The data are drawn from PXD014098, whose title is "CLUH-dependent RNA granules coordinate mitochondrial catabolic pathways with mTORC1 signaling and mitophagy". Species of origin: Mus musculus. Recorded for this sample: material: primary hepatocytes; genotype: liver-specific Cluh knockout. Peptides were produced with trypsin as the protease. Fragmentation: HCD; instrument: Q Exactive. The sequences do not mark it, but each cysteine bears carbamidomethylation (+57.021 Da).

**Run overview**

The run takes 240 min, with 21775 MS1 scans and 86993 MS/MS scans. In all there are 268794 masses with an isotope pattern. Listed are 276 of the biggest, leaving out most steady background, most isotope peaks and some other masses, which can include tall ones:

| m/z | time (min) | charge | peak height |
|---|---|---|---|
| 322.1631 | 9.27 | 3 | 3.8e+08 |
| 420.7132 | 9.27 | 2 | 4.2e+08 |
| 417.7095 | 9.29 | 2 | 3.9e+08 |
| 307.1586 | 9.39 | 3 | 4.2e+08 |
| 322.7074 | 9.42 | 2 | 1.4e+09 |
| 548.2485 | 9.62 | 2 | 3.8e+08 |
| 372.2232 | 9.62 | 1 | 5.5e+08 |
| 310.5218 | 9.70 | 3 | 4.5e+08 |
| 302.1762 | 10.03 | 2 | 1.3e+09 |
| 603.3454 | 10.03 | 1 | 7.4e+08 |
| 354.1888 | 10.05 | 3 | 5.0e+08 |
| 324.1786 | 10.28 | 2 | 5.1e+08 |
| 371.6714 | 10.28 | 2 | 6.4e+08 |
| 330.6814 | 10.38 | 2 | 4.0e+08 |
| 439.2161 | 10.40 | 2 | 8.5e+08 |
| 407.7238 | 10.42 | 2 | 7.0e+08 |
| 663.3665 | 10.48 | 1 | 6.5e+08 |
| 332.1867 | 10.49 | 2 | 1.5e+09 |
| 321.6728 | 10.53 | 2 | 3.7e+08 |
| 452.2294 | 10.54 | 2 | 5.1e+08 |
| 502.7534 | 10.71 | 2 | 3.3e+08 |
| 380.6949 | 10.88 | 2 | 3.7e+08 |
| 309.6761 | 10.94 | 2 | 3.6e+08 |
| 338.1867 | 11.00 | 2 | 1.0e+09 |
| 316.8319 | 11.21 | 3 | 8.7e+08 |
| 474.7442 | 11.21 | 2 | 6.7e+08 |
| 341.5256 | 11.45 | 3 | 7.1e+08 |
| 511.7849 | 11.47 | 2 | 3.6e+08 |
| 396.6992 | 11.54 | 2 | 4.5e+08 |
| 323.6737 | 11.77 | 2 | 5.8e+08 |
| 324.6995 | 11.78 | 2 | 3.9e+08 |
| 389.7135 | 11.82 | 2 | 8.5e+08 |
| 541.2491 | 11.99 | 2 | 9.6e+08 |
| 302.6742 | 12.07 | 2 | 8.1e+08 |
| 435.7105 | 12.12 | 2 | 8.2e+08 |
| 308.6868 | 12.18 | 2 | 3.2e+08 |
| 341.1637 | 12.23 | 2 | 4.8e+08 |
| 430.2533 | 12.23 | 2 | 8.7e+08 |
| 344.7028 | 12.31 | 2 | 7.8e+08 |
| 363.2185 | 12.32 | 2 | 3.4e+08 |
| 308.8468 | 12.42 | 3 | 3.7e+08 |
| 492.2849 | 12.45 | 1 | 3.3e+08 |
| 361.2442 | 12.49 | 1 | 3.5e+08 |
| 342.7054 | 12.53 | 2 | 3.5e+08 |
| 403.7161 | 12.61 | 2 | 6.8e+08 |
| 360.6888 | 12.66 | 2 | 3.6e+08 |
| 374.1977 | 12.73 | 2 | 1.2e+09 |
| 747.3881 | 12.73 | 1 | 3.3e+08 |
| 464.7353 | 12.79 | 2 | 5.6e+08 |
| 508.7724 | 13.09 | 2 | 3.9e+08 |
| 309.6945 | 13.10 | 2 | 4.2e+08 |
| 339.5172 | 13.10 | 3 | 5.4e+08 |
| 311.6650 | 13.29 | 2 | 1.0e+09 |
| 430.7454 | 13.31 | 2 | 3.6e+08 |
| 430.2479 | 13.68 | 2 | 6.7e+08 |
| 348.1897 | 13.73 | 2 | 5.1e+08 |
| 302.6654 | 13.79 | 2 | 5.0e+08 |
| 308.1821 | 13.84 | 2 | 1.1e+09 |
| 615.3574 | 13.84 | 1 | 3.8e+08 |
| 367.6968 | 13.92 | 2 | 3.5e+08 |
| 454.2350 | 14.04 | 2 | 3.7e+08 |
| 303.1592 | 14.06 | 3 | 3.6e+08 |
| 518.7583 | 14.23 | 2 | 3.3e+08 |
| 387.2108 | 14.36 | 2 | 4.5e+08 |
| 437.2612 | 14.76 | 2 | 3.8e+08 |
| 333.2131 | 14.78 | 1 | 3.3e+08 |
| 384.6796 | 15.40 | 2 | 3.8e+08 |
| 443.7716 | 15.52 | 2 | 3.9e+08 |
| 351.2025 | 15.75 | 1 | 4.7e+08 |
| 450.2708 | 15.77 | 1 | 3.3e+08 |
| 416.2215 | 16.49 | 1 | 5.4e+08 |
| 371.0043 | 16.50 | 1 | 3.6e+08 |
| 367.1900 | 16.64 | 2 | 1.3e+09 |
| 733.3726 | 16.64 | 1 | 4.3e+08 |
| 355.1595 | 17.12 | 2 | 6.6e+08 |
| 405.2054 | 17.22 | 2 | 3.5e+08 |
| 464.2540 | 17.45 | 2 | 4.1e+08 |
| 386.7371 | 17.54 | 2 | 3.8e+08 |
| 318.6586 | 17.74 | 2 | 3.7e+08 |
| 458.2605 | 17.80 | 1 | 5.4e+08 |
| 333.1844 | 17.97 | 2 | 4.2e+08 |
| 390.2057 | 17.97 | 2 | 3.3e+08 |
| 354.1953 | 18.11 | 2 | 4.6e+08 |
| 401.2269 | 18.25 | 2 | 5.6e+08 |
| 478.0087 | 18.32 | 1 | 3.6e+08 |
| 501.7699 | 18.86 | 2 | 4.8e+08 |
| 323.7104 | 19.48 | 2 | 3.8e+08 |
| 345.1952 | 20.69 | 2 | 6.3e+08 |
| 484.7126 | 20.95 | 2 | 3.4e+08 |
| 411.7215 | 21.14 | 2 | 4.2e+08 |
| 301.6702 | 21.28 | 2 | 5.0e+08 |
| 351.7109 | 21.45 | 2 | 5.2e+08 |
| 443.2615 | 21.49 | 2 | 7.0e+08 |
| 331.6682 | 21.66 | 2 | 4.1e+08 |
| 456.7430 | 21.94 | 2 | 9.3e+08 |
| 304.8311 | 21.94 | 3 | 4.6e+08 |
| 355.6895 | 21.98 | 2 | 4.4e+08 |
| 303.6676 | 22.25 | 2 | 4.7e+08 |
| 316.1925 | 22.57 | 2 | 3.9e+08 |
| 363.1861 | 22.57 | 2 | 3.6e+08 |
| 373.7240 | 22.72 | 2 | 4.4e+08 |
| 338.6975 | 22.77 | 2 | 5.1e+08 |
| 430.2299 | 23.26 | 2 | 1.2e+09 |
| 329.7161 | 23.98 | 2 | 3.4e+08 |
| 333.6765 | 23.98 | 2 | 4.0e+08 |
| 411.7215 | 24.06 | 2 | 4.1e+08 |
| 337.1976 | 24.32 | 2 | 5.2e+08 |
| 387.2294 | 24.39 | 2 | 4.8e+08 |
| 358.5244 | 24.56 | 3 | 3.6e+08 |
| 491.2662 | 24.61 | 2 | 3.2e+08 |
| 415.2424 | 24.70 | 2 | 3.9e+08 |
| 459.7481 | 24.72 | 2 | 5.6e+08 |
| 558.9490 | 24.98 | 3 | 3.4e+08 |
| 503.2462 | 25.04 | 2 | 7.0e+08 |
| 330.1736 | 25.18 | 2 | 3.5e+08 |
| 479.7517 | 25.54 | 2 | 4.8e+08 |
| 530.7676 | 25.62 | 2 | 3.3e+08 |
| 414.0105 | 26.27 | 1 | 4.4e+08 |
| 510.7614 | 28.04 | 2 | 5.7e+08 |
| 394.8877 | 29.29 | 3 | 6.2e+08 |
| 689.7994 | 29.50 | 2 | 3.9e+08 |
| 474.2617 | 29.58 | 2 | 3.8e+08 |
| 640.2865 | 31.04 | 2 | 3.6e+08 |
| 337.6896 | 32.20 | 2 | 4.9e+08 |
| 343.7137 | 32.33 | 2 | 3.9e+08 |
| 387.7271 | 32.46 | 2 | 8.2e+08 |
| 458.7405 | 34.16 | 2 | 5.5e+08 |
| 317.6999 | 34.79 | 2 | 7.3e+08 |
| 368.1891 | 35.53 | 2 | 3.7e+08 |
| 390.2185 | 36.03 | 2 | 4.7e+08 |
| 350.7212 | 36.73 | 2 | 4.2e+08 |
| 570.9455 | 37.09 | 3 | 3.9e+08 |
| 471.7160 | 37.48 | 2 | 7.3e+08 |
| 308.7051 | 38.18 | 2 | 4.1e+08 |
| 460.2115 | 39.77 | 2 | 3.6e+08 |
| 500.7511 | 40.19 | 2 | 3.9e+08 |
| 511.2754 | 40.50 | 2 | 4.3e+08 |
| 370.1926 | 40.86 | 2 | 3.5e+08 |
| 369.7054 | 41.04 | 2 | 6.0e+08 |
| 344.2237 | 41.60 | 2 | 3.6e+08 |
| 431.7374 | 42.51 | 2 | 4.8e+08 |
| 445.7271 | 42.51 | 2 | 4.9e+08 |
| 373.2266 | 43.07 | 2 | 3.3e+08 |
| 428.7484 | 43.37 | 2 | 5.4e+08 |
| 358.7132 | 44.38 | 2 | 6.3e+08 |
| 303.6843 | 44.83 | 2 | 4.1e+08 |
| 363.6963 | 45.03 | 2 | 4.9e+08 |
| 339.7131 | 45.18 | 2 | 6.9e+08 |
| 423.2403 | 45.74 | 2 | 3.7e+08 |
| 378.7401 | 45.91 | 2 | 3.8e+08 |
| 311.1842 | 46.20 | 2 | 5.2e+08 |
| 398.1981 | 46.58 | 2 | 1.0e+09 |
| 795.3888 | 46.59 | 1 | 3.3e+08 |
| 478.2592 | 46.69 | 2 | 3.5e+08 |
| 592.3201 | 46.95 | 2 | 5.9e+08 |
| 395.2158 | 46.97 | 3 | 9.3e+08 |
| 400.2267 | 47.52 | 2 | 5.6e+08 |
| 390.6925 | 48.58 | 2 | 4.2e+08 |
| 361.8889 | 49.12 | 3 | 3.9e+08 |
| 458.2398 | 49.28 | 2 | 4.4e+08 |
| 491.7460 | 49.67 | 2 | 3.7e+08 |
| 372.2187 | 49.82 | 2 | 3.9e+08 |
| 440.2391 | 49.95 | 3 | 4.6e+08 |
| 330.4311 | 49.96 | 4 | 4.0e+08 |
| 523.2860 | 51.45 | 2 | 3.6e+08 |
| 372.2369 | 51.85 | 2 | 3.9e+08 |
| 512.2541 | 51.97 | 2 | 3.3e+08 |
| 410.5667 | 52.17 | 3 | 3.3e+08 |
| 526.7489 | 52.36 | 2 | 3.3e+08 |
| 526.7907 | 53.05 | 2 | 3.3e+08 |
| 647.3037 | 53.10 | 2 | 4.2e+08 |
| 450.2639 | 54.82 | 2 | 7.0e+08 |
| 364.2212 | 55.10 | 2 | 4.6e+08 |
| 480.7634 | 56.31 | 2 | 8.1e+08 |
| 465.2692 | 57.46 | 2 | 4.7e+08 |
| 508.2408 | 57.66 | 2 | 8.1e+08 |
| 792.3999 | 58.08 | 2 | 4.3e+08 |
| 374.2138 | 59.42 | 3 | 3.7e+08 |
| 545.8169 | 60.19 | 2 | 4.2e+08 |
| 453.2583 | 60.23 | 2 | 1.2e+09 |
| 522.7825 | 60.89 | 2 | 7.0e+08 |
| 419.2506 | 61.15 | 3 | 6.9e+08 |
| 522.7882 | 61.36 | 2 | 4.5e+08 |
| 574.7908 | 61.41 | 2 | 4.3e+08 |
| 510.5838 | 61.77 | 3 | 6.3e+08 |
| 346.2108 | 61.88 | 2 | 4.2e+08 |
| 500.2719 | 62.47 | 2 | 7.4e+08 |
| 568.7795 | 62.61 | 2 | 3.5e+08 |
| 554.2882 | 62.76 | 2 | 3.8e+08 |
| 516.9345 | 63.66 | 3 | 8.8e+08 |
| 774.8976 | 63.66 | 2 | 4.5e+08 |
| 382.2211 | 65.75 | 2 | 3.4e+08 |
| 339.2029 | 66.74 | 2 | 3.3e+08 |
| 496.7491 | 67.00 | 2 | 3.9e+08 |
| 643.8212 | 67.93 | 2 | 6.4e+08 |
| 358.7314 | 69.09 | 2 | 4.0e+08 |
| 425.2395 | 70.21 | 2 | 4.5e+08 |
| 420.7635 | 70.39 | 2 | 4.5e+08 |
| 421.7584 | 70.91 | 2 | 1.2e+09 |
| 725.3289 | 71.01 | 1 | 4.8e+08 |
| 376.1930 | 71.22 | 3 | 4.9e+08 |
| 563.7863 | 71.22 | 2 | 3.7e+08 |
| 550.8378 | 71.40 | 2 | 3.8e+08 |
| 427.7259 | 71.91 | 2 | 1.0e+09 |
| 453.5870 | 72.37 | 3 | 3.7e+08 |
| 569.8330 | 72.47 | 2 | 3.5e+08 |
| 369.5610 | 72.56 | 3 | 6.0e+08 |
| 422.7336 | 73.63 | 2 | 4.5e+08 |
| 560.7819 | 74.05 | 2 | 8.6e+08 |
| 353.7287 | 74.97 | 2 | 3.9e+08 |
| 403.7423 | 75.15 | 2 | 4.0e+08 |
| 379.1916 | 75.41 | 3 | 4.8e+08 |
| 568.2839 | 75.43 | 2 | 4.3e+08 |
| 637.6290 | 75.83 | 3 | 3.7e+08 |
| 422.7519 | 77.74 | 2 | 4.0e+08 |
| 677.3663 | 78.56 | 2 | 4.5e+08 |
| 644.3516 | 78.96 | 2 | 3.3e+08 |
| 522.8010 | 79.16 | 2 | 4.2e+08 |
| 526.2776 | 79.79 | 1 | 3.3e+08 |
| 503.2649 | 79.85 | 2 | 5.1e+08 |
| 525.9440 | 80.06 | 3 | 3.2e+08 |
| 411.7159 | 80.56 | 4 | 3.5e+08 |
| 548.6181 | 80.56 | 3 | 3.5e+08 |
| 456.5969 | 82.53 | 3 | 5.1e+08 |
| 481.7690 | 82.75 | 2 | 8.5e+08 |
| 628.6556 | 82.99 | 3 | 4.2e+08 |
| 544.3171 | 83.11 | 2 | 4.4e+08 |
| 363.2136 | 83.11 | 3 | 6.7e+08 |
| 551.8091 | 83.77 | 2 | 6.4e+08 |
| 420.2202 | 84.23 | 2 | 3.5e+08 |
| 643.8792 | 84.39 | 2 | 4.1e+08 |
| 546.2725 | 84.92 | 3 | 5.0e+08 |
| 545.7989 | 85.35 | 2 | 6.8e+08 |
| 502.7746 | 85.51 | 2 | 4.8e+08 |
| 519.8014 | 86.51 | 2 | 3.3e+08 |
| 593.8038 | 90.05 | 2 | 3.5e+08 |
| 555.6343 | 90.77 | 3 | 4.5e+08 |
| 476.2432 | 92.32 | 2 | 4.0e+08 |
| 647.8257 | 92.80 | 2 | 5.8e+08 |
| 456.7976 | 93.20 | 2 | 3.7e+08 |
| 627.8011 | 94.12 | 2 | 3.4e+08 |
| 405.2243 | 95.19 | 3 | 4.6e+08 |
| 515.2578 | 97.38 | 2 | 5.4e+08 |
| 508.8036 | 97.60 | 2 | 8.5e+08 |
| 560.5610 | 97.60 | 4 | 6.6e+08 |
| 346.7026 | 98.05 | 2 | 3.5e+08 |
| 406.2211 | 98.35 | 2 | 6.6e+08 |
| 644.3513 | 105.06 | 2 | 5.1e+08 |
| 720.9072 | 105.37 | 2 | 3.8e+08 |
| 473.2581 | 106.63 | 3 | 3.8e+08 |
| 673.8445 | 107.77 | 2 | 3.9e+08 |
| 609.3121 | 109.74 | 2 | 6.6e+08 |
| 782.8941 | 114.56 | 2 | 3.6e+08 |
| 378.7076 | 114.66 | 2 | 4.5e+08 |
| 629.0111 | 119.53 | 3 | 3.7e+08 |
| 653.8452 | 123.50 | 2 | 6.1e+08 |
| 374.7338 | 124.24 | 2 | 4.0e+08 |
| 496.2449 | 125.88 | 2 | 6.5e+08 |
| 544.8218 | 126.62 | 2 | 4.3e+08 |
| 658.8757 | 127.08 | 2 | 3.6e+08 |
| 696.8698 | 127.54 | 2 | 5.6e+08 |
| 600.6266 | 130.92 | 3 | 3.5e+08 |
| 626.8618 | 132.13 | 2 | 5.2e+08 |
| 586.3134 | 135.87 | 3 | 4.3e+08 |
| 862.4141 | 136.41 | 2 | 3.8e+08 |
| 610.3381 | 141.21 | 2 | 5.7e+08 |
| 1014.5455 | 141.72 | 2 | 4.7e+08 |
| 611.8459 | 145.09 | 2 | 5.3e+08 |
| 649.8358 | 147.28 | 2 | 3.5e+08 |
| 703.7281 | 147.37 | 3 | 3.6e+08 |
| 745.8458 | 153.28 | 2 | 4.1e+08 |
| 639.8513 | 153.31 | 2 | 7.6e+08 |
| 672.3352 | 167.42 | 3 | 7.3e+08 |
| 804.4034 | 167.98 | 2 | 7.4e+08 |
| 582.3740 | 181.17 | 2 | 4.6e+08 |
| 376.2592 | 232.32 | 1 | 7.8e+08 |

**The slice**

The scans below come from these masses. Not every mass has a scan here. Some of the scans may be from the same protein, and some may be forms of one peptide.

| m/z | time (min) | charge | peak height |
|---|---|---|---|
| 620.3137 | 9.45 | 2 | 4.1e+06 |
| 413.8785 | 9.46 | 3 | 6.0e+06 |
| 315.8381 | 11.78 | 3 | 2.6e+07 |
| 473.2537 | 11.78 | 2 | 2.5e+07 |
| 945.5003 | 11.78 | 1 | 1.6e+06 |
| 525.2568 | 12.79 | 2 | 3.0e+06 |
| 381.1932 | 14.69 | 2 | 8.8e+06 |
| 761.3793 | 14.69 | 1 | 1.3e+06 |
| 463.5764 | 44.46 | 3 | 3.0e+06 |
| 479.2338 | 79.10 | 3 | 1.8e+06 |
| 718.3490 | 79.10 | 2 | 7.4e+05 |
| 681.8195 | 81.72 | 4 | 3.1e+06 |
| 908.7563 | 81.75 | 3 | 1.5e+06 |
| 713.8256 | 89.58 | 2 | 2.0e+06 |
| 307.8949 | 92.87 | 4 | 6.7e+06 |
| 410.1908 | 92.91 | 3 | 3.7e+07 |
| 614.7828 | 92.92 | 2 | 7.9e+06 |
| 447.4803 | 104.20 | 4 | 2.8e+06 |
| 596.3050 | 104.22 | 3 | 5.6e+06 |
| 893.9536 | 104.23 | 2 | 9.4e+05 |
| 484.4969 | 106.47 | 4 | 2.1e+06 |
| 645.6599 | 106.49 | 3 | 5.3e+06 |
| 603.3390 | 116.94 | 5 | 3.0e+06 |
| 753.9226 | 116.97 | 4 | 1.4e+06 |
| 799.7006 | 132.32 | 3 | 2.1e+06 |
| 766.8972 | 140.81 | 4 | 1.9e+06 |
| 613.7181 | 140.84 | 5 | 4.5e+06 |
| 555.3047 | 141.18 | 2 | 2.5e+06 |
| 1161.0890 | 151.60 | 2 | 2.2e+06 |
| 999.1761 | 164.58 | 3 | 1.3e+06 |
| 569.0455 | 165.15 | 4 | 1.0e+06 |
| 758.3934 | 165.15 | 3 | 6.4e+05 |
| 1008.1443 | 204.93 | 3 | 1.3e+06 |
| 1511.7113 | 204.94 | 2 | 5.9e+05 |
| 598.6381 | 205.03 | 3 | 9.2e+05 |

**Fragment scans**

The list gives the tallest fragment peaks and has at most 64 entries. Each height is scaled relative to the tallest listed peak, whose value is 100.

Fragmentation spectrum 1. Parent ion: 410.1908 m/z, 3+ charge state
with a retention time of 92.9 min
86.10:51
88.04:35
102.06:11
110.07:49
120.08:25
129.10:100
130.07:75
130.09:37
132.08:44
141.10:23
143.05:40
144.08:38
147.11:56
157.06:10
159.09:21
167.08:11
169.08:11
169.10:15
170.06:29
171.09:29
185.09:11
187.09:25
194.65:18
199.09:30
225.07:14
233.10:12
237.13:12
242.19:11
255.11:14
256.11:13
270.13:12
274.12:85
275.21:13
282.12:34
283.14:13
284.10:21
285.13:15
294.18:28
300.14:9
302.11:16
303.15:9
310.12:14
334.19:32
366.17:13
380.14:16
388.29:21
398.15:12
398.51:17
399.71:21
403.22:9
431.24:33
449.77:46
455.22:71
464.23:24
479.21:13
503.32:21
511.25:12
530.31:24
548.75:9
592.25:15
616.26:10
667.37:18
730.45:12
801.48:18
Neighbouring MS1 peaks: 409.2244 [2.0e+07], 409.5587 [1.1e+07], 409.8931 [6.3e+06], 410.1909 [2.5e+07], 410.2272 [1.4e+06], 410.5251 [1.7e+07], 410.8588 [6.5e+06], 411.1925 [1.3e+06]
Best hit: DWEMHVHFK
Probability correct: 0.99
Annotation:
88.04	a(1)
102.06	imm(E)
110.07	imm(H)
120.08	imm(F)
129.10	y(1)-H2O
130.09	y(1)-NH3
147.11	y(1)
159.09	imm(W)
274.12	a(2)
284.10	b(2)-H2O
294.18	y(2)
302.11	b(2)
334.19	y(5)++
380.14	int. EMH-H2O
398.15	int. EMH
399.71	y(6)++
431.24	y(3)
455.22	y(7)-H2O++
464.23	y(7)++
530.31	y(4)
548.75	y(8)-NH3++
667.37	y(5)

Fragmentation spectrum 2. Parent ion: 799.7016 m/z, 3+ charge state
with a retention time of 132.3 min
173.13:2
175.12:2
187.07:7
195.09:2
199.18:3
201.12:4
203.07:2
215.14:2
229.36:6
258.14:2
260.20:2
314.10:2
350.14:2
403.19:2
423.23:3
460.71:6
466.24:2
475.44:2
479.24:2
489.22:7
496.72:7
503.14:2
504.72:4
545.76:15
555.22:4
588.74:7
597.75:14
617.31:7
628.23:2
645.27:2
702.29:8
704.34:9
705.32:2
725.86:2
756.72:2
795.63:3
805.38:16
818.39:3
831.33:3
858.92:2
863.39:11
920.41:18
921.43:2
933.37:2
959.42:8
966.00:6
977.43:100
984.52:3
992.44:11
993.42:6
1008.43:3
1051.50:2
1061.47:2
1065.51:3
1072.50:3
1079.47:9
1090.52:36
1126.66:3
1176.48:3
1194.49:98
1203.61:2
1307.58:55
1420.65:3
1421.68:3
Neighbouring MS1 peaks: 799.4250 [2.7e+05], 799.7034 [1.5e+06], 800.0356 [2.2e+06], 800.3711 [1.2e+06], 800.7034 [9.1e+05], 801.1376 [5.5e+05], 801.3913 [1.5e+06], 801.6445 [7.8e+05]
Best hit: unknown

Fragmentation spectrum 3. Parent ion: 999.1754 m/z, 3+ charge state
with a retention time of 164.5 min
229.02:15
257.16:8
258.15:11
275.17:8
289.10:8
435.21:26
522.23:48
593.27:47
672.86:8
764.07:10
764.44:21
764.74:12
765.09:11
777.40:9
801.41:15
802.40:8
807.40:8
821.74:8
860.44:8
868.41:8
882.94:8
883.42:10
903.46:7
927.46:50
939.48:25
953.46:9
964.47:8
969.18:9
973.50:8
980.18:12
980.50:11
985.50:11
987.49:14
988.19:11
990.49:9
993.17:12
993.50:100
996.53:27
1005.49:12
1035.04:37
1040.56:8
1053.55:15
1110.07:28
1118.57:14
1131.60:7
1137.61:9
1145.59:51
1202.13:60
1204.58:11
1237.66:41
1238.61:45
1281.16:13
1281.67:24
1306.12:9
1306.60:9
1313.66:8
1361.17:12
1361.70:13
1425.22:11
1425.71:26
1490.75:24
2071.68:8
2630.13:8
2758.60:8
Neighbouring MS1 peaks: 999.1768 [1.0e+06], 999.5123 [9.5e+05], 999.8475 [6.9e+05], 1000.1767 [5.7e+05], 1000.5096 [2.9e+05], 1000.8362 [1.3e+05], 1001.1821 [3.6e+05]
Best hit: no confident match

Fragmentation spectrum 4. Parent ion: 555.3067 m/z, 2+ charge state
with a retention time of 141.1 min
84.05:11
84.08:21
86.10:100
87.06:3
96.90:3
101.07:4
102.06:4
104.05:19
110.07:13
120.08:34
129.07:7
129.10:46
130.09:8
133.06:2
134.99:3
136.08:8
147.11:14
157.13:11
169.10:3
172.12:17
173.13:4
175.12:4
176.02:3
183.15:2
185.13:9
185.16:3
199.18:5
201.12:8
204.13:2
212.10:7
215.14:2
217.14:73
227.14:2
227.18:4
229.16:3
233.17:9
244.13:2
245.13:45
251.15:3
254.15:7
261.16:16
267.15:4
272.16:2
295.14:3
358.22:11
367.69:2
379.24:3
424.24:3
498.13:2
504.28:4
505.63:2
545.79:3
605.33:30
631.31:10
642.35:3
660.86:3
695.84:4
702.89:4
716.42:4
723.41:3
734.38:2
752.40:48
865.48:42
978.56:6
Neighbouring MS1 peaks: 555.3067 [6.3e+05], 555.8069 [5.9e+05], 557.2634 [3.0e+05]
Best hit: MLLFTEVTR
Probability correct: 0.99
Annotation:
84.05	imm(E-H2O)
86.10	imm(L/I)
102.06	imm(E)
104.05	imm(M)
120.08	imm(F)
173.13	int. VT-CO
175.12	y(1)
199.18	int. LL-CO
201.12	int. VT
217.14	a(2)
227.18	int. LL
244.13	y(4)-NH3++
245.13	b(2)
358.22	b(3)
367.69	y(6)-H2O++
424.24	y(7)-H2O++
504.28	y(4)
605.33	y(5)
734.38	y(6)-H2O
752.40	y(6)
865.48	y(7)
978.56	y(8)

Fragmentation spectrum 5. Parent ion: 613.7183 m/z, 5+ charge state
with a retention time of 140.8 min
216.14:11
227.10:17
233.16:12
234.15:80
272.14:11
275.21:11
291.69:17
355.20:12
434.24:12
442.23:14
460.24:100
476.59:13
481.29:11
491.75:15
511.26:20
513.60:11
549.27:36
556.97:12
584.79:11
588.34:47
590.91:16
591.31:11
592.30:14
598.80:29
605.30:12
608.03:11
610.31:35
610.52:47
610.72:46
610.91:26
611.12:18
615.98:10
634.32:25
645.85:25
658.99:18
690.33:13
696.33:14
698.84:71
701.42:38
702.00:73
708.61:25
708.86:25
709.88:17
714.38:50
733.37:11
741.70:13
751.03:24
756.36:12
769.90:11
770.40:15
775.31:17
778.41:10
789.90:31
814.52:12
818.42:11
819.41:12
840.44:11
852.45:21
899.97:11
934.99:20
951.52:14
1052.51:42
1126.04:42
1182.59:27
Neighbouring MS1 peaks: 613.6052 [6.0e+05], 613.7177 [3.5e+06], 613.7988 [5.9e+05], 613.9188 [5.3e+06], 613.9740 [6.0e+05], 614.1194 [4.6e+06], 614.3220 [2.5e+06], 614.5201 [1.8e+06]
Best hit: DRKPLQEDDVAEIQHAEEFLIKPESK
Probability correct: 0.99
Annotation:
216.14	y(2)-H2O
227.10	int. PE
234.15	y(2)
272.14	b(2)
355.20	int. KPE
434.24	b(7)++
442.23	y(4)-H2O
460.24	y(4)
476.59	y(12)+++
481.29	y(8)++
491.75	b(8)++
549.27	b(9)++
556.97	y(14)+++
588.34	y(5)
592.30	b(15)+++
598.80	b(10)++
615.98	b(16)+++
634.32	b(11)++
645.85	y(11)++
658.99	b(17)+++
690.33	b(12)-NH3++
698.84	b(12)++
701.42	y(6)
702.00	b(18)+++
714.38	y(12)++
733.37	y(19)+++
751.03	b(19)+++
769.90	y(13)-NH3++
770.40	y(13)-NH3++ isotope
778.41	y(13)++
819.41	b(14)++
934.99	y(16)++
1052.51	b(18)++
1126.04	b(19)++
1182.59	b(20)++

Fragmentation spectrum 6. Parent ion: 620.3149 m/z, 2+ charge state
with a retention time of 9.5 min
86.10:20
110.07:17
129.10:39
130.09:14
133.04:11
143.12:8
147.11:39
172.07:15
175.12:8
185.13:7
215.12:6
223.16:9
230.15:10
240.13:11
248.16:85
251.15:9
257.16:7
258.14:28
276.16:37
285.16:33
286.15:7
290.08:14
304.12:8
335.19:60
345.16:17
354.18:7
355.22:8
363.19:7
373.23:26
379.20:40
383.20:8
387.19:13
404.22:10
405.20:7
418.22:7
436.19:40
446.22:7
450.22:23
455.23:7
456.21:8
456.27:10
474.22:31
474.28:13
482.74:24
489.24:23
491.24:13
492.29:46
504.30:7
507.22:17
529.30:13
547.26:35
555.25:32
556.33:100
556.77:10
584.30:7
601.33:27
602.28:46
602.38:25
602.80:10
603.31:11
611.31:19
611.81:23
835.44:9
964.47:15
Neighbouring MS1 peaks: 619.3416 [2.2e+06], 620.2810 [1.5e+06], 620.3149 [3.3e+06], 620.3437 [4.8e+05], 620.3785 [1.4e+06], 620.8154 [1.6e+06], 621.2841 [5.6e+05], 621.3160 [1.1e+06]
Best hit: HIRQYHEEK
Probability correct: 0.95
Annotation:
86.10	imm(L/I)
110.07	imm(H)
129.10	y(1)-H2O
130.09	y(1)-NH3
147.11	y(1)
223.16	a(2)
251.15	b(2)
258.14	y(2)-H2O
276.16	y(2)
387.19	y(3)-H2O
405.20	y(3)
418.22	b(6)++
482.74	b(7)++
547.26	b(8)++
611.31	parent-H2O++
611.81	parent-NH3++
835.44	b(6)
964.47	b(7)

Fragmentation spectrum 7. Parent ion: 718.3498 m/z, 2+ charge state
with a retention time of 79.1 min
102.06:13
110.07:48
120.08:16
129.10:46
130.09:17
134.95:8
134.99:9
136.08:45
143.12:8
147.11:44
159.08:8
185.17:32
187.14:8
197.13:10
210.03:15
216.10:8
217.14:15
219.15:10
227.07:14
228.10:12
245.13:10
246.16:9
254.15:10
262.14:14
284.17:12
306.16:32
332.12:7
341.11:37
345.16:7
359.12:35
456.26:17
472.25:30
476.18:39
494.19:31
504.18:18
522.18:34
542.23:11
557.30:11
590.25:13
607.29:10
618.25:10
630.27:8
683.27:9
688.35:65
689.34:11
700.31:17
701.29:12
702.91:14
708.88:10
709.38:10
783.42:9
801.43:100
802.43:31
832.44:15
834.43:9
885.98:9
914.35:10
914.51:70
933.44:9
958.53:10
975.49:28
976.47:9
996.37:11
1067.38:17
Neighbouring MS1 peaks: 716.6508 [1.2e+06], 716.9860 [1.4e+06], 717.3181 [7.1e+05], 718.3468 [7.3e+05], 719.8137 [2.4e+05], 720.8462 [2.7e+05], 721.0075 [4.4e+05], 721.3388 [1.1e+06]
Best hit: EDNYIIMTTAHK
Probability correct: 0.99
Annotation:
102.06	a(1)
110.07	imm(H)
129.10	y(1)-H2O
130.09	y(1)-NH3
136.08	imm(Y)
147.11	y(1)
217.14	int. IM-CO
227.07	b(2)-H2O
245.13	int. IM
284.17	y(2)
341.11	b(3)-H2O
359.12	b(3)
456.26	y(4)
494.19	a(4)
504.18	b(4)-H2O
522.18	b(4)
557.30	y(5)
618.25	b(5)-NH3
688.35	y(6)
783.42	y(7)-H2O
801.43	y(7)
914.51	y(8)

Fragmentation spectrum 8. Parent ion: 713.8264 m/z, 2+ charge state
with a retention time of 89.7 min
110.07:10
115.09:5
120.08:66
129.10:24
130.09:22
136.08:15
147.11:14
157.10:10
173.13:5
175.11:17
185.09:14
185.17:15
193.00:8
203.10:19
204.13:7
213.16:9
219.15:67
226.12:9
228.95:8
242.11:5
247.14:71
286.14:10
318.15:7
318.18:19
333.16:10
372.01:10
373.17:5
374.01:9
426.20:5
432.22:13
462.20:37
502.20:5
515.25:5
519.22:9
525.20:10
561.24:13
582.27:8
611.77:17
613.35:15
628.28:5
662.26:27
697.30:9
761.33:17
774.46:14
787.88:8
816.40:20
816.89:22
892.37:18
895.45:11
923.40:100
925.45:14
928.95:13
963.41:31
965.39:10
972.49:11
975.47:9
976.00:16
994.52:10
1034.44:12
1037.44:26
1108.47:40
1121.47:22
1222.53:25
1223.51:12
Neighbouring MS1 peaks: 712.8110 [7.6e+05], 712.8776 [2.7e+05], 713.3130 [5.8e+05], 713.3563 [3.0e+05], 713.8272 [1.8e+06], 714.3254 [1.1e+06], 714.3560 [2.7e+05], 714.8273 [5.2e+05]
Best hit: not identified

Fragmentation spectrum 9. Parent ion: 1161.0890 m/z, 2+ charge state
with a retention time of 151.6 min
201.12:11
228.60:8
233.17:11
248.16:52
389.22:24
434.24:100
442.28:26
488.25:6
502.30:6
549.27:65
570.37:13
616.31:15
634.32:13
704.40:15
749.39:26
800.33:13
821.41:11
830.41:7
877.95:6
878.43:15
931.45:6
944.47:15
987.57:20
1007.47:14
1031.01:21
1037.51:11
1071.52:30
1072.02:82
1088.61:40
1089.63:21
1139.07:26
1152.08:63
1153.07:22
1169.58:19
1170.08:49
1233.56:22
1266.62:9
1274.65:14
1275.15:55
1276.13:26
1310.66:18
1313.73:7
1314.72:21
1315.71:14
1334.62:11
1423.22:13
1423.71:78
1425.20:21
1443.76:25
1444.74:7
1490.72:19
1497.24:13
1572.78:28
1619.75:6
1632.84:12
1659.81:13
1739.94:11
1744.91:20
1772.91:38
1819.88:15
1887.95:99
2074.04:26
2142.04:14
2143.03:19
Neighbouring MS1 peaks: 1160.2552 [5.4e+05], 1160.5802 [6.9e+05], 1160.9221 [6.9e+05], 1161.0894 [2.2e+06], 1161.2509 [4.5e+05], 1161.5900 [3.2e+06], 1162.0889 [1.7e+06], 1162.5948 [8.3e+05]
Best hit: LFQLTVERTPEEESIDWTK
Probability correct: 0.99
Annotation:
201.12	int. TV
233.17	a(2)
248.16	y(2)
389.22	b(3)
434.24	y(3)
502.30	b(4)
549.27	y(4)
749.39	y(6)
821.41	b(14)-H2O++
830.41	b(14)++
877.95	b(15)-H2O++
878.43	y(7)
944.47	b(16)++
987.57	b(8)
1007.47	y(8)
1031.01	y(17)++
1037.51	b(17)++
1088.61	b(9)
1152.08	parent-H2O++
1233.56	y(10)
1314.72	b(11)
1334.62	y(11)
1443.76	b(12)
1490.72	y(12)
1572.78	b(13)
1619.75	y(13)
1659.81	b(14)
1772.91	b(15)
1819.88	y(15)
1887.95	b(16)
2074.04	b(17)

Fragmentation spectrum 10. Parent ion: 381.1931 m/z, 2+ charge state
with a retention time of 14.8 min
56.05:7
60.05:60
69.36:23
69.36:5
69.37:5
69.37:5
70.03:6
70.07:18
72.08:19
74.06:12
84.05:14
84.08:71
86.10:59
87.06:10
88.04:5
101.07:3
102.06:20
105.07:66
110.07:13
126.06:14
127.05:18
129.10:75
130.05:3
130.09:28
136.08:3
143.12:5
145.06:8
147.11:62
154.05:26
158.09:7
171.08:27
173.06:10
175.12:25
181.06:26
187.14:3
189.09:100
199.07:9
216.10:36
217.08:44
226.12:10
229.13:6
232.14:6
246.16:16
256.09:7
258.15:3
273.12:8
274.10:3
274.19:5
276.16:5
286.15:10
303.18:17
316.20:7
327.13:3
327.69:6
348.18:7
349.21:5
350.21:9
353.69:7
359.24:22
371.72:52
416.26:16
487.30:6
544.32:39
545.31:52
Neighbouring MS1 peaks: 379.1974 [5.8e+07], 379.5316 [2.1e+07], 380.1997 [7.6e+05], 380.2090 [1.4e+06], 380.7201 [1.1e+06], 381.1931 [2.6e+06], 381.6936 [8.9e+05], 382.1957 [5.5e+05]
Best hit: SEGEIAR
Probability correct: 0.95
Annotation:
60.05	a(1)
84.05	imm(E-H2O)
86.10	imm(L/I)
102.06	imm(E)
158.09	y(1)-NH3
175.12	y(1)
189.09	a(2)
199.07	b(2)-H2O
217.08	b(2)
229.13	y(2)-NH3
246.16	y(2)
256.09	b(3)-H2O
274.10	b(3)
359.24	y(3)
545.31	y(5)

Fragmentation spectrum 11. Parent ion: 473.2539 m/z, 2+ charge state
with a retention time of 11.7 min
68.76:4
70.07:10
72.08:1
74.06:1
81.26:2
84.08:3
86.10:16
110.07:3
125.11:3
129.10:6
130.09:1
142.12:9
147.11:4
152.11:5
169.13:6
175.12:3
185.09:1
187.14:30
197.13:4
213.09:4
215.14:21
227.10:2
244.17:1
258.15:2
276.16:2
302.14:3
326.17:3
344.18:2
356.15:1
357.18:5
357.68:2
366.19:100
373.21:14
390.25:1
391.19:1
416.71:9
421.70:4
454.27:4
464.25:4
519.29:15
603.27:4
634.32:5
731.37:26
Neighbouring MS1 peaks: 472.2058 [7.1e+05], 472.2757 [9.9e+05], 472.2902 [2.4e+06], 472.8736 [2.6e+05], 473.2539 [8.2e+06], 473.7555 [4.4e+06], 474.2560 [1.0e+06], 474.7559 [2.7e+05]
Best hit: LTPDERSK
Probability correct: 0.99
Annotation:
70.07	imm(P)
74.06	imm(T)
84.08	imm(K-NH3)
86.10	imm(L/I)
129.10	y(1)-H2O
130.09	y(1)-NH3
147.11	y(1)
185.09	int. PD-CO
187.14	a(2)
197.13	b(2)-H2O
213.09	int. PD
215.14	b(2)
357.18	y(6)-H2O++
366.19	y(6)++
390.25	y(3)
391.19	b(7)-H2O++
416.71	y(7)++
464.25	parent-H2O++
519.29	y(4)
634.32	y(5)
731.37	y(6)

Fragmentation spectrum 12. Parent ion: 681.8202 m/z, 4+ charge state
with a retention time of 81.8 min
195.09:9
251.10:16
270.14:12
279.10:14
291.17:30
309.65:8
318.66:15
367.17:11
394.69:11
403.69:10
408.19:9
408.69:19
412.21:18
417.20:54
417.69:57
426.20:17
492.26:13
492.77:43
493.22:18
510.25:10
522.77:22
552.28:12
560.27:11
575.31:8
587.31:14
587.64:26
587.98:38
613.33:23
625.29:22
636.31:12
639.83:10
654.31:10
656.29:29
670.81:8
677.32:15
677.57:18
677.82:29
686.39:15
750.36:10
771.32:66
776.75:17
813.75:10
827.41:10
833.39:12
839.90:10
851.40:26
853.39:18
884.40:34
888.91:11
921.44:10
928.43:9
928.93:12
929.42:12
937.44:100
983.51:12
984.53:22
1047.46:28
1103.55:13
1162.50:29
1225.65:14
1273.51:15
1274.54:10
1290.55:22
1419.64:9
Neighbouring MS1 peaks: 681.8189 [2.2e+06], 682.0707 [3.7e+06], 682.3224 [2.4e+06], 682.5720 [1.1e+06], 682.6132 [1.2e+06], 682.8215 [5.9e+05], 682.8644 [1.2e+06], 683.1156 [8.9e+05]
Best hit: HGKPTDNTPATWKQDYIDYSDSGK
Probability correct: 0.99
Annotation:
195.09	b(2)
251.10	int. YS
270.14	int. TPA
279.10	int. DY
291.17	y(3)
309.65	b(6)-H2O++
318.66	b(6)++
367.17	b(7)-NH3++
417.20	b(8)-H2O++
417.69	b(8)-NH3++
426.20	b(8)++
510.25	b(10)++
625.29	y(16)+++
636.31	b(6)
656.29	y(6)
677.32	parent-H2O++++
677.57	parent-NH3++++
677.82	parent-NH3++++ isotope
750.36	b(7)
771.32	y(7)
833.39	b(8)-H2O
851.40	b(8)
853.39	y(14)++
884.40	y(8)
888.91	y(15)++
928.43	y(16)-H2O++
928.93	y(16)-NH3++
937.44	y(16)++
1047.46	y(9)
1162.50	y(10)
1273.51	y(11)-NH3
1290.55	y(11)

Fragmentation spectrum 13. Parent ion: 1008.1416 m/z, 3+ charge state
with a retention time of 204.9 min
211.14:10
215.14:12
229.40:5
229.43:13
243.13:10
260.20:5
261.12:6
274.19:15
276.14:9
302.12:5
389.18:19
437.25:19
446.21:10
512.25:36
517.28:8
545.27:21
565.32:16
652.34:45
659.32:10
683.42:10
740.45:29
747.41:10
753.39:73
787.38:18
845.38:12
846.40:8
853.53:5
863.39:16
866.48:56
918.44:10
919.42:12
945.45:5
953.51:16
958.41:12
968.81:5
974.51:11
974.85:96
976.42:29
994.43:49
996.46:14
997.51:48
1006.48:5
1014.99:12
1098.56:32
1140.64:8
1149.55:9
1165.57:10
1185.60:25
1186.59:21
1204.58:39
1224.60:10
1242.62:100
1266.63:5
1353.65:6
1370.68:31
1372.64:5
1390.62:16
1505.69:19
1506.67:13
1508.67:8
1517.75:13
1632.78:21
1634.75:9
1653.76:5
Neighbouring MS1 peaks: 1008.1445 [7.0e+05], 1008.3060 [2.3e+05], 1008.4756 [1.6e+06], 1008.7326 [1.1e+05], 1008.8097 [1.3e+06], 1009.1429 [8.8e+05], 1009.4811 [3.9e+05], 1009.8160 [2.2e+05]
Best hit: PYQGVGSSSMPLWDFQGSTMLTSQYVR
Probability correct: 0.99
Annotation:
211.14	int. PL
215.14	int. LT
261.12	b(2)
274.19	y(2)
276.14	int. FQ
302.12	int. WD
389.18	b(3)
437.25	y(3)
446.21	b(4)
512.25	int. PLWD
517.28	a(5)
545.27	b(5)
565.32	y(4)
652.34	y(5)
659.32	int. PLWDF
753.39	y(6)
787.38	int. PLWDFQ
845.38	b(9)-H2O
863.39	b(9)
866.48	y(7)
976.42	b(10)-H2O
994.43	b(10)
997.51	y(8)
1006.48	y(17)-NH3++
1014.99	y(17)++
1098.56	y(9)
1185.60	y(10)
1204.58	b(12)
1224.60	y(11)-H2O
1242.62	y(11)
1353.65	y(12)-NH3
1370.68	y(12)
1372.64	b(13)-H2O
1505.69	b(14)
1517.75	y(13)
1632.78	y(14)
1634.75	b(15)-H2O

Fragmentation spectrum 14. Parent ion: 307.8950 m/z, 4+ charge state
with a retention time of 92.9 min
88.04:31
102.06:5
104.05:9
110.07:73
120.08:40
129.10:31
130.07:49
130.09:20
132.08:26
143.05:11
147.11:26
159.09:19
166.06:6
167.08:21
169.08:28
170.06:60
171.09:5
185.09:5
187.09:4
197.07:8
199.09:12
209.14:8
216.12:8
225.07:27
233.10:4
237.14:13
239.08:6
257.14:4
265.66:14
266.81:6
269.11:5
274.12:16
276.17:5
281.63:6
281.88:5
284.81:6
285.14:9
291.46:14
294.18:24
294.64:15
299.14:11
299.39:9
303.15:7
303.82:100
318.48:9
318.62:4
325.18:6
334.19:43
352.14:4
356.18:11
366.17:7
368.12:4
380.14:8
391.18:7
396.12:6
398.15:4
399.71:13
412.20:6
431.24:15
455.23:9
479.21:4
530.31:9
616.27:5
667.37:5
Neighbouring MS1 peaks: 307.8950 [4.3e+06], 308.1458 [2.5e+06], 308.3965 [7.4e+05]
The same neutral mass as scan 1, in a different charge state and at about the same time. The peaks in common include that scan's y(1), y(2), y(3), y(4), y(5), y(5)++ and y(6)++.
Best hit: DWEMHVHFK
Probability correct: 0.99
Annotation:
88.04	a(1)
102.06	imm(E)
104.05	imm(M)
110.07	imm(H)
120.08	imm(F)
129.10	y(1)-H2O
130.09	y(1)-NH3
147.11	y(1)
159.09	imm(W)
216.12	y(3)++
265.66	y(4)++
266.81	y(6)+++
274.12	a(2)
276.17	y(2)-H2O
294.18	y(2)
334.19	y(5)++
380.14	int. EMH-H2O
398.15	int. EMH
399.71	y(6)++
431.24	y(3)
455.23	y(7)-H2O++
530.31	y(4)
667.37	y(5)

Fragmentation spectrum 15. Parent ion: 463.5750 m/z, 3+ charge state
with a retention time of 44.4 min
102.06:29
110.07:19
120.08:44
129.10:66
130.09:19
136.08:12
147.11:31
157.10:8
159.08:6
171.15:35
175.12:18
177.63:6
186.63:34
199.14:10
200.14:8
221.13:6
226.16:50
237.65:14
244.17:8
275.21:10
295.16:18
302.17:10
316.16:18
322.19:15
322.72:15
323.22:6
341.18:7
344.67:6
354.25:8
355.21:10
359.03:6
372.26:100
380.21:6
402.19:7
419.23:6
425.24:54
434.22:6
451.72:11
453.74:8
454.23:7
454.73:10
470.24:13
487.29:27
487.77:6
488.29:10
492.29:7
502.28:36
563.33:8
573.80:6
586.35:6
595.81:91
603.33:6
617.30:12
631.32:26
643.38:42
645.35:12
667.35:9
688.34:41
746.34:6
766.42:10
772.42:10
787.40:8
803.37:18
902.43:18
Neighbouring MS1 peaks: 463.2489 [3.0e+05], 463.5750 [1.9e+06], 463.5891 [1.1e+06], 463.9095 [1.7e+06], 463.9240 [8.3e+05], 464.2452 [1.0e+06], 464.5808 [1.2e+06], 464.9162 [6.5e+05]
Best hit: DPRTFEGVDPKK
Probability correct: 0.90
Annotation:
102.06	imm(E)
120.08	imm(F)
129.10	y(1)-H2O
130.09	y(1)-NH3
147.11	y(1)
186.63	y(3)++
275.21	y(2)
322.19	y(6)++
341.18	int. DPK
354.25	y(3)-H2O
355.21	int. PRT
372.26	y(3)
402.19	b(7)++
425.24	y(11)+++
451.72	b(8)++
470.24	b(4)
487.29	y(4)
502.28	int. PRTF
586.35	y(5)
617.30	b(5)
631.32	int. PRTFE
643.38	y(6)
688.34	int. PRTFEG
746.34	b(6)
772.42	y(7)
803.37	b(7)
902.43	b(8)

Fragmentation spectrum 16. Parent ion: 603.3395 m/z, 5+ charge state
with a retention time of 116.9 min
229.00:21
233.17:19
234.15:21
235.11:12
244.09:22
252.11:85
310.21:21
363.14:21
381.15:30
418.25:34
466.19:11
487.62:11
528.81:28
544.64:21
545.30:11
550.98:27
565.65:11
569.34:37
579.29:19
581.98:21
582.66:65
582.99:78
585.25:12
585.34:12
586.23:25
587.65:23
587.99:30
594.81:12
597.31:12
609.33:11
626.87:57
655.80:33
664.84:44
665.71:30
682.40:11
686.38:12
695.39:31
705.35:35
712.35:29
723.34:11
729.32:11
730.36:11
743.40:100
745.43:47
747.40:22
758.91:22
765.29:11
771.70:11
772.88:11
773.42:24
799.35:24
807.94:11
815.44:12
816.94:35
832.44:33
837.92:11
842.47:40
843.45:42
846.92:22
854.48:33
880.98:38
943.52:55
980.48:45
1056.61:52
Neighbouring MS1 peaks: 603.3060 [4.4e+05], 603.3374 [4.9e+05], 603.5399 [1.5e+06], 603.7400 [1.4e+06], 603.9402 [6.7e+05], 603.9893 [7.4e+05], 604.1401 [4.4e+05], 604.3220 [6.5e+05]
Best hit: EERFPAIHKPIAVGSQPVLTVGTTHISK
Probability correct: 0.99
Annotation:
234.15	y(2)
310.21	int. PVL
418.25	y(12)+++
528.81	y(10)++
565.65	y(17)+++
569.34	y(11)-H2O++
585.34	y(5)
587.65	b(16)+++
587.99	b(16)+++ isotope
594.81	b(10)-NH3++
626.87	y(12)++
686.38	y(6)
695.39	b(12)++
712.35	b(6)-H2O
730.36	b(6)
743.40	y(7)
773.42	b(14)++
807.94	b(15)-H2O++
816.94	b(15)++
842.47	y(8)
880.98	b(16)++
943.52	y(9)
980.48	b(8)
1056.61	y(10)

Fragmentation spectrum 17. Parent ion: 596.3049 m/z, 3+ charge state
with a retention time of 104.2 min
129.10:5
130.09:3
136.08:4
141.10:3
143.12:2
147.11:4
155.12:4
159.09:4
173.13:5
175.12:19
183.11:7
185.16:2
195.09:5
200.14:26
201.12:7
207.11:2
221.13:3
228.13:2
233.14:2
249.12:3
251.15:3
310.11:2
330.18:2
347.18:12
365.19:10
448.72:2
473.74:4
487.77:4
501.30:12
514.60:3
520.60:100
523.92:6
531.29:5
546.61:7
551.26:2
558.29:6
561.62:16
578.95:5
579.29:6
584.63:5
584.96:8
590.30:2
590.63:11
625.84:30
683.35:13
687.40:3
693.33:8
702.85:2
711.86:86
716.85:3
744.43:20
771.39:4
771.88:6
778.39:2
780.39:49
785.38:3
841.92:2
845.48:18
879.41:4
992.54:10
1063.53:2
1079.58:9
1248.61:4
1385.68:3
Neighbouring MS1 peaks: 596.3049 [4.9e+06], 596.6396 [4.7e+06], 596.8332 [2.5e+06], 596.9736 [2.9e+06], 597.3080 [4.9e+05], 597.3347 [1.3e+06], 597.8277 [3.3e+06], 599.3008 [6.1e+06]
Best hit: NLHGDGIALWYTRDR
Probability correct: 0.99
Annotation:
136.08	imm(Y)
159.09	imm(W)
175.12	y(1)
195.09	int. HG
200.14	a(2)
228.13	b(2)
251.15	int. LH
310.11	int. HGD
347.18	b(3)-H2O
365.19	b(3)
448.72	y(6)++
520.60	y(13)+++
558.29	y(14)+++
590.30	parent-H2O+++
590.63	parent-NH3+++
625.84	y(10)++
683.35	y(11)++
693.33	y(5)-NH3
711.86	y(12)++
771.39	y(13)-H2O++
771.88	y(13)-NH3++
778.39	b(8)
780.39	y(13)++
879.41	y(6)-NH3
1063.53	y(8)-NH3
Apparently also in the isolation window: ISFTGSVPTGVK [z=2] - y(1) 147.11, b(2) 201.12, y(5) 501.30, y(7) 687.40, y(8) 744.43, y(9) 845.48, y(10) 992.54, y(11) 1079.58

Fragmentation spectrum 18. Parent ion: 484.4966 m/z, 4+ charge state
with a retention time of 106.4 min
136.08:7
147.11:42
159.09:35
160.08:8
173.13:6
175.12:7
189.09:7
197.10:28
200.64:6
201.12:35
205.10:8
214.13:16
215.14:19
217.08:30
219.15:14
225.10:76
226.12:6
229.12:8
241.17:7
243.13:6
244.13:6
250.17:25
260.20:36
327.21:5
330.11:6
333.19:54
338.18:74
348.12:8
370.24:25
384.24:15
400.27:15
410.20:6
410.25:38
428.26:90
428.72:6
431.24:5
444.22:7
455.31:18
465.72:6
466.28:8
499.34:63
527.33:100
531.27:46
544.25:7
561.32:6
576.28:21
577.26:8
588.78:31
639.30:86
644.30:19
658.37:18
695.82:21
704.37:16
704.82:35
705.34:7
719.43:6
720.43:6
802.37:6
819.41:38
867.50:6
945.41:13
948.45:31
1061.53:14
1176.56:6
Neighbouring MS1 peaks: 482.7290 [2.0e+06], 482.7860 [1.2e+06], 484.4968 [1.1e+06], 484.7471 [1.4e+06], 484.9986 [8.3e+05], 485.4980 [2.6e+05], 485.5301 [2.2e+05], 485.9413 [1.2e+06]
Best hit: GRLTVMTDLEDKNEWK
Probability correct: 0.99
Annotation:
147.11	y(1)
159.09	imm(W)
173.13	int. TV-CO
189.09	int. TD-CO
197.10	b(2)-NH3
201.12	int. TV
214.13	b(2)
215.14	int. LT
217.08	int. TD
229.12	int. DL
243.13	int. LE
244.13	int. DK
327.21	b(3)
330.11	int. MTD-H2O
333.19	y(2)
348.12	int. MTD
400.27	a(4)
410.20	y(6)++
410.25	b(4)-H2O
428.26	b(4)
428.72	b(8)-H2O++
465.72	y(7)-H2O++
499.34	a(5)
527.33	b(5)
531.27	y(8)++
576.28	y(4)
588.78	y(9)++
639.30	y(10)++
658.37	b(6)
695.82	y(11)-H2O++
704.37	y(5)
704.82	y(11)++
802.37	y(6)-NH3
819.41	y(6)
948.45	y(7)
1061.53	y(8)
1176.56	y(9)

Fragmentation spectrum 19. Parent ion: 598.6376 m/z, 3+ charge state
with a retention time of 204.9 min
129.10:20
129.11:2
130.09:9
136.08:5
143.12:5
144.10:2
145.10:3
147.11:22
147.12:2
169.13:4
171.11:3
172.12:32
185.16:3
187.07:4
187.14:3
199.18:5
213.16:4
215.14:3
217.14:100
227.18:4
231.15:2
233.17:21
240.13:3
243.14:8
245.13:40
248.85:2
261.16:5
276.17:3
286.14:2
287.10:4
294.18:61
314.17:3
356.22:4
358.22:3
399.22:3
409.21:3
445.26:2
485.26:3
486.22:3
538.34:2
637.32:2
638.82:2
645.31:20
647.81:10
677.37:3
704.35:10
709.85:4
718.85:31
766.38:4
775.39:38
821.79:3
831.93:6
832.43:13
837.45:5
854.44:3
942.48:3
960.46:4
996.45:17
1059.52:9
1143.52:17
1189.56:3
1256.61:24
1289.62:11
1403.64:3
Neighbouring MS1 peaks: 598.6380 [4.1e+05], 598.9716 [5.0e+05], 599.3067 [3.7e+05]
Relative to scan 4, this peptide measures about 684.29 Da heavier. Recurring here: scan 4's b(2) and b(3). Shifted by that mass: that scan's y(5) to 1289.62 (y(10) here).
Best hit: MLLFTEVTRYMDFK
Probability correct: 0.99
Annotation:
129.10	y(1)-H2O
130.09	y(1)-NH3
136.08	imm(Y)
147.11	y(1)
199.18	int. LL-CO
217.14	a(2)
227.18	int. LL
233.17	int. LF-CO
245.13	b(2)
261.16	int. LF
276.17	y(2)-H2O
294.18	y(2)
358.22	b(3)
409.21	y(3)
645.31	y(10)++
709.85	y(11)-H2O++
718.85	y(11)++
766.38	y(12)-H2O++
775.39	y(12)++
831.93	y(13)++
960.46	y(7)
1059.52	y(8)
1289.62	y(10)

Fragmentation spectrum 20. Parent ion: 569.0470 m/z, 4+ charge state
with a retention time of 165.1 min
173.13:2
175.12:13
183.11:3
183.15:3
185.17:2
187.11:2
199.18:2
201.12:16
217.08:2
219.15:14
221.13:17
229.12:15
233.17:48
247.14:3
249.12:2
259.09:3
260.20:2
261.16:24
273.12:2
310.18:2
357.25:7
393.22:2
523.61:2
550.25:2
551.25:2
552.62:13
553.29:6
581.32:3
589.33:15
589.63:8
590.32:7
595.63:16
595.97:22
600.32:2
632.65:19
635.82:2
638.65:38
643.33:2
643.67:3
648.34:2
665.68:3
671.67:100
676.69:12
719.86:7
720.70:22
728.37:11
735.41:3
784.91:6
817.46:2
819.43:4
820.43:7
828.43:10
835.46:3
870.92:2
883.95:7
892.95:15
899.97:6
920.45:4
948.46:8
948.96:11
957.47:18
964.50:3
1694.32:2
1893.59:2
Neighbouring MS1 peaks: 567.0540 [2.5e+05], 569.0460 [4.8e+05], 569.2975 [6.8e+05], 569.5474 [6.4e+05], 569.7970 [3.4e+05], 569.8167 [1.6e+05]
Best hit: LFVEESIYDEFVRRSVER
Probability correct: 0.99
Annotation:
173.13	int. SI-CO
175.12	y(1)
183.11	int. SI-H2O
187.11	int. SV
201.12	int. SI
217.08	int. ES
219.15	int. FV-CO
229.12	int. VE
233.17	a(2)
247.14	int. FV
259.09	int. EE
261.16	b(2)
393.22	y(9)+++
523.61	y(12)+++
552.62	y(13)+++
589.33	y(9)++
595.63	y(14)+++
595.97	y(14)+++ isotope
638.65	y(15)+++
671.67	y(16)+++
719.86	y(11)-NH3++
720.70	y(17)+++
728.37	y(11)++
784.91	y(12)++
819.43	y(13)-H2O++
828.43	y(13)++
883.95	b(14)-NH3++
892.95	y(14)++
948.46	y(15)-H2O++
948.96	y(15)-NH3++
957.47	y(15)++

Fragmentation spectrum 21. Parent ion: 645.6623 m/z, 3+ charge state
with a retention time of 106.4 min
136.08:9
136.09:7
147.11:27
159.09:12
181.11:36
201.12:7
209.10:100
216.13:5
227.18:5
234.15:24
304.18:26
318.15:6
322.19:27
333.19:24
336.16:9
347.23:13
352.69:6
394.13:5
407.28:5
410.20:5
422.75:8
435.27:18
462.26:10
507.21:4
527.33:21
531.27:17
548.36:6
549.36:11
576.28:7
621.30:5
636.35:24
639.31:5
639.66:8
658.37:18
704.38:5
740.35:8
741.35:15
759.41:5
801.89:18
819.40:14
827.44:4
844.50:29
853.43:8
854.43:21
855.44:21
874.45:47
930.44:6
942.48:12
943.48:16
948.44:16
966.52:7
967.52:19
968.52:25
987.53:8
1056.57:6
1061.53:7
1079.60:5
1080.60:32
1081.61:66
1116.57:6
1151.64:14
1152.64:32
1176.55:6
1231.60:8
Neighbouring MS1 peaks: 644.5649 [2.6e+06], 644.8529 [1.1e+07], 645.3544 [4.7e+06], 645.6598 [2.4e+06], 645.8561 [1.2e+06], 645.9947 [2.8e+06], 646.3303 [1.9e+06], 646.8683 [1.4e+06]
Same neutral mass as scan 18, at another charge and at about the same time. The peaks in common include scan 18's y(5), y(6), y(6)++, y(7), y(8), y(8)++, y(9) and y(10)++.
Best hit: GRLTVMTDLEDKNEWK
Probability correct: 0.99
Annotation:
147.11	y(1)
159.09	imm(W)
333.19	y(2)
352.69	y(5)++
410.20	y(6)++
527.33	b(5)
531.27	y(8)++
576.28	y(4)
639.31	y(10)++
639.66	parent-H2O+++
658.37	b(6)
704.38	y(5)
759.41	b(7)
801.89	b(14)++
819.40	y(6)
874.45	b(8)
930.44	y(7)-H2O
948.44	y(7)
987.53	b(9)
1061.53	y(8)
1116.57	b(10)
1176.55	y(9)
1231.60	b(11)
Apparently also in the isolation window: HALIIYDDLSK [z=2] - b(2) 209.10, y(2) 234.15, b(3) 322.19, y(3) 347.23, b(4) 435.27, y(4) 462.26, b(5) 548.36, y(6) 740.35, y(7) 853.43, y(8) 966.52, y(9) 1079.60

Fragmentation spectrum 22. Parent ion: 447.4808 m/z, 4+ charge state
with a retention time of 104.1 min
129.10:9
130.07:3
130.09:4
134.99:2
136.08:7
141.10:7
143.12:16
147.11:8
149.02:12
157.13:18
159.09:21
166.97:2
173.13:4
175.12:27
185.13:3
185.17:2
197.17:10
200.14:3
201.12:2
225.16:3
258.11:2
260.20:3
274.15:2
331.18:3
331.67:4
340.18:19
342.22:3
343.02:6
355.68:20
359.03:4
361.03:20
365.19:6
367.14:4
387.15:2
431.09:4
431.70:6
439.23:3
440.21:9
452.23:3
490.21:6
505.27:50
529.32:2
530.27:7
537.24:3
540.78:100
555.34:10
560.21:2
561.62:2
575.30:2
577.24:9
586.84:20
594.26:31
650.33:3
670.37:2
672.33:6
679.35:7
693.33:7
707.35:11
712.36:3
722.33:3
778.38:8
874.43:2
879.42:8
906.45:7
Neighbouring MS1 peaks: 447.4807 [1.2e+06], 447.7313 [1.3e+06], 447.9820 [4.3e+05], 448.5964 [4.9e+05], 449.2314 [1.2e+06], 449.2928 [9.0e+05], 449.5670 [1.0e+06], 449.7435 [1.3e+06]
The same neutral mass as scan 17, at another charge and at about the same time. The peaks in common include scan 17's b(3), b(8) and y(1).
Best hit: NLHGDGIALWYTRDR
Probability correct: 0.99
Annotation:
136.08	imm(Y)
157.13	int. IA-CO
159.09	imm(W)
175.12	y(1)
185.13	int. IA
200.14	a(2)
274.15	y(4)++
355.68	y(5)++
365.19	b(3)
367.14	int. HGDG
440.21	y(6)-NH3++
505.27	y(7)++
530.27	y(4)-NH3
537.24	b(5)
540.78	y(8)++
577.24	b(6)-NH3
594.26	b(6)
679.35	a(7)
693.33	y(5)-NH3
707.35	b(7)
778.38	b(8)
879.42	y(6)-NH3

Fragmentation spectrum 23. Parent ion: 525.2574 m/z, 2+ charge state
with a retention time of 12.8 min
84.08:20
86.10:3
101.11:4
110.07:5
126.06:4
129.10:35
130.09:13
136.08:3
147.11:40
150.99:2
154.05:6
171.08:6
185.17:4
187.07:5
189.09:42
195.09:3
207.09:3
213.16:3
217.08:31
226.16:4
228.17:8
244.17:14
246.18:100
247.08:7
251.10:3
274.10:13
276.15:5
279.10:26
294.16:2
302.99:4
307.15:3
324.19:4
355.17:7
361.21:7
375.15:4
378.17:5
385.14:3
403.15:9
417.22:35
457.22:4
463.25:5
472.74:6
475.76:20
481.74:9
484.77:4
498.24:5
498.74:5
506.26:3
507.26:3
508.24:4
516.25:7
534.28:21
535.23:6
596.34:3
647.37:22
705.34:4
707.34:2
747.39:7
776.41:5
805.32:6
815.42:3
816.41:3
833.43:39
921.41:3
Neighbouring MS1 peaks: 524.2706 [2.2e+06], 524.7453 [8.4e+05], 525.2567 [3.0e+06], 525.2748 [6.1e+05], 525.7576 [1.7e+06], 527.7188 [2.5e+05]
Against scan 10, the neutral mass is about 288.13 Da heavier. Recurring here: that scan's b(2) and b(3). Moved by the same mass: scan 10's y(1) to 463.25 (y(3) here), y(2) to 534.28 (y(4) here), y(3) to 647.37 (y(5) here), y(5) to 833.43 (y(7) here).
Best hit: SEGEIARCK
Probability correct: 0.99
Annotation:
84.08	imm(K-NH3)
86.10	imm(L/I)
101.11	imm(K)
129.10	y(1)-H2O
130.09	y(1)-NH3
147.11	y(1)
187.07	int. EG
189.09	a(2)
217.08	b(2)
274.10	b(3)
307.15	y(2)
324.19	y(5)++
375.15	a(4)
385.14	b(4)-H2O
403.15	b(4)
417.22	y(7)++
463.25	y(3)
472.74	y(8)-H2O++
481.74	y(8)++
516.25	parent-H2O++
534.28	y(4)
647.37	y(5)
776.41	y(6)
815.42	y(7)-H2O
816.41	y(7)-NH3
833.43	y(7)

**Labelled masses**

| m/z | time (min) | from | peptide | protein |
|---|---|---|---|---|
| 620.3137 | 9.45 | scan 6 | HIRQYHEEK | Erlec1 |
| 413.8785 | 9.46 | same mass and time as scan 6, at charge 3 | HIRQYHEEK | Erlec1 |
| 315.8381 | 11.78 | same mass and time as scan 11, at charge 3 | LTPDERSK | Lman2 |
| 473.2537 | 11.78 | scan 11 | LTPDERSK | Lman2 |
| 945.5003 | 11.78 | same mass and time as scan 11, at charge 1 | LTPDERSK | Lman2 |
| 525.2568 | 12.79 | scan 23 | SEGEIARCK | Gdi2 |
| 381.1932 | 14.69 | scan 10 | SEGEIAR | Gdi2 |
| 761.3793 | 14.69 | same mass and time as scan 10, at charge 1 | SEGEIAR | Gdi2 |
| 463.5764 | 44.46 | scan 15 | DPRTFEGVDPKK | Gdi2 |
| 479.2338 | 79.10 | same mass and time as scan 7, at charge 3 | EDNYIIMTTAHK | Erlec1 |
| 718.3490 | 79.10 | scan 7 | EDNYIIMTTAHK | Erlec1 |
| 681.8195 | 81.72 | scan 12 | HGKPTDNTPATWKQDYIDYSDSGK | Dkc1 |
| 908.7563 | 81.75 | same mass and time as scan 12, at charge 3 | HGKPTDNTPATWKQDYIDYSDSGK | Dkc1 |
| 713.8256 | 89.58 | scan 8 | unknown | - |
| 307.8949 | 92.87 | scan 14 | DWEMHVHFK | Lman2 |
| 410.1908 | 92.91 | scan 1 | DWEMHVHFK | Lman2 |
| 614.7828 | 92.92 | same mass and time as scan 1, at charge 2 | DWEMHVHFK | Lman2 |
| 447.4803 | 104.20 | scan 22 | NLHGDGIALWYTRDR | Lman2 |
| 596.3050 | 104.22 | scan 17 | NLHGDGIALWYTRDR | Lman2 |
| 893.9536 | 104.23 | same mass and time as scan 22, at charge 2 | NLHGDGIALWYTRDR | Lman2 |
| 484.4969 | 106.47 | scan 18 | GRLTVMTDLEDKNEWK | Lman2 |
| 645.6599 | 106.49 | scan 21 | GRLTVMTDLEDKNEWK | Lman2 |
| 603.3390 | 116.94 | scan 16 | EERFPAIHKPIAVGSQPVLTVGTTHISK | Erlec1 |
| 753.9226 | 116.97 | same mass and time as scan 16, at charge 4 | EERFPAIHKPIAVGSQPVLTVGTTHISK | Erlec1 |
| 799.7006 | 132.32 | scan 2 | unknown | - |
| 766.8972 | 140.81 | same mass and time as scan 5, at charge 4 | DRKPLQEDDVAEIQHAEEFLIKPESK | Dkc1 |
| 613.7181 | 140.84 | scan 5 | DRKPLQEDDVAEIQHAEEFLIKPESK | Dkc1 |
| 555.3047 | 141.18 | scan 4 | MLLFTEVTR | Gdi2 |
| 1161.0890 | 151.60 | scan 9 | LFQLTVERTPEEESIDWTK | Lman2 |
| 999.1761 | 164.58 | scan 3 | unknown | - |
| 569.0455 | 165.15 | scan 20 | LFVEESIYDEFVRRSVER | Aldh1a7 |
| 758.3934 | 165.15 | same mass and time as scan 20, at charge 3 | LFVEESIYDEFVRRSVER | Aldh1a7 |
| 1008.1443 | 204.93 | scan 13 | PYQGVGSSSMPLWDFQGSTMLTSQYVR | Lman2 |
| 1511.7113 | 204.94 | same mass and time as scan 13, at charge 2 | PYQGVGSSSMPLWDFQGSTMLTSQYVR | Lman2 |
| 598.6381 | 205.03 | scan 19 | MLLFTEVTRYMDFK | Gdi2 |

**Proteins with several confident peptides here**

- Scans 1, 9, 11, 13, 14, 17, 18, 21 and 22: 6 peptides of Vesicular integral-membrane protein VIP36 (Lman2, Q9DBH5). These scans cover residues 65-99, 113-121, 129-143, 224-239 and 275-293 of its 358 residues.
- Scans 4, 10, 15, 19 and 23: 5 peptides of Rab GDP dissociation inhibitor beta (Gdi2, Q61598). These scans cover residues 90-103, 154-165 and 270-278 of its 445 residues.
- Scans 5 and 12: 2 peptides of H/ACA ribonucleoprotein complex subunit DKC1 (Dkc1, Q9ESX5). These scans cover residues 18-43 and 401-424 of its 509 residues.
- Scans 6, 7 and 16: 3 peptides of Endoplasmic reticulum lectin 1 (Erlec1, Q8VEH8). These scans cover residues 63-74, 130-138 and 301-328 of its 483 residues.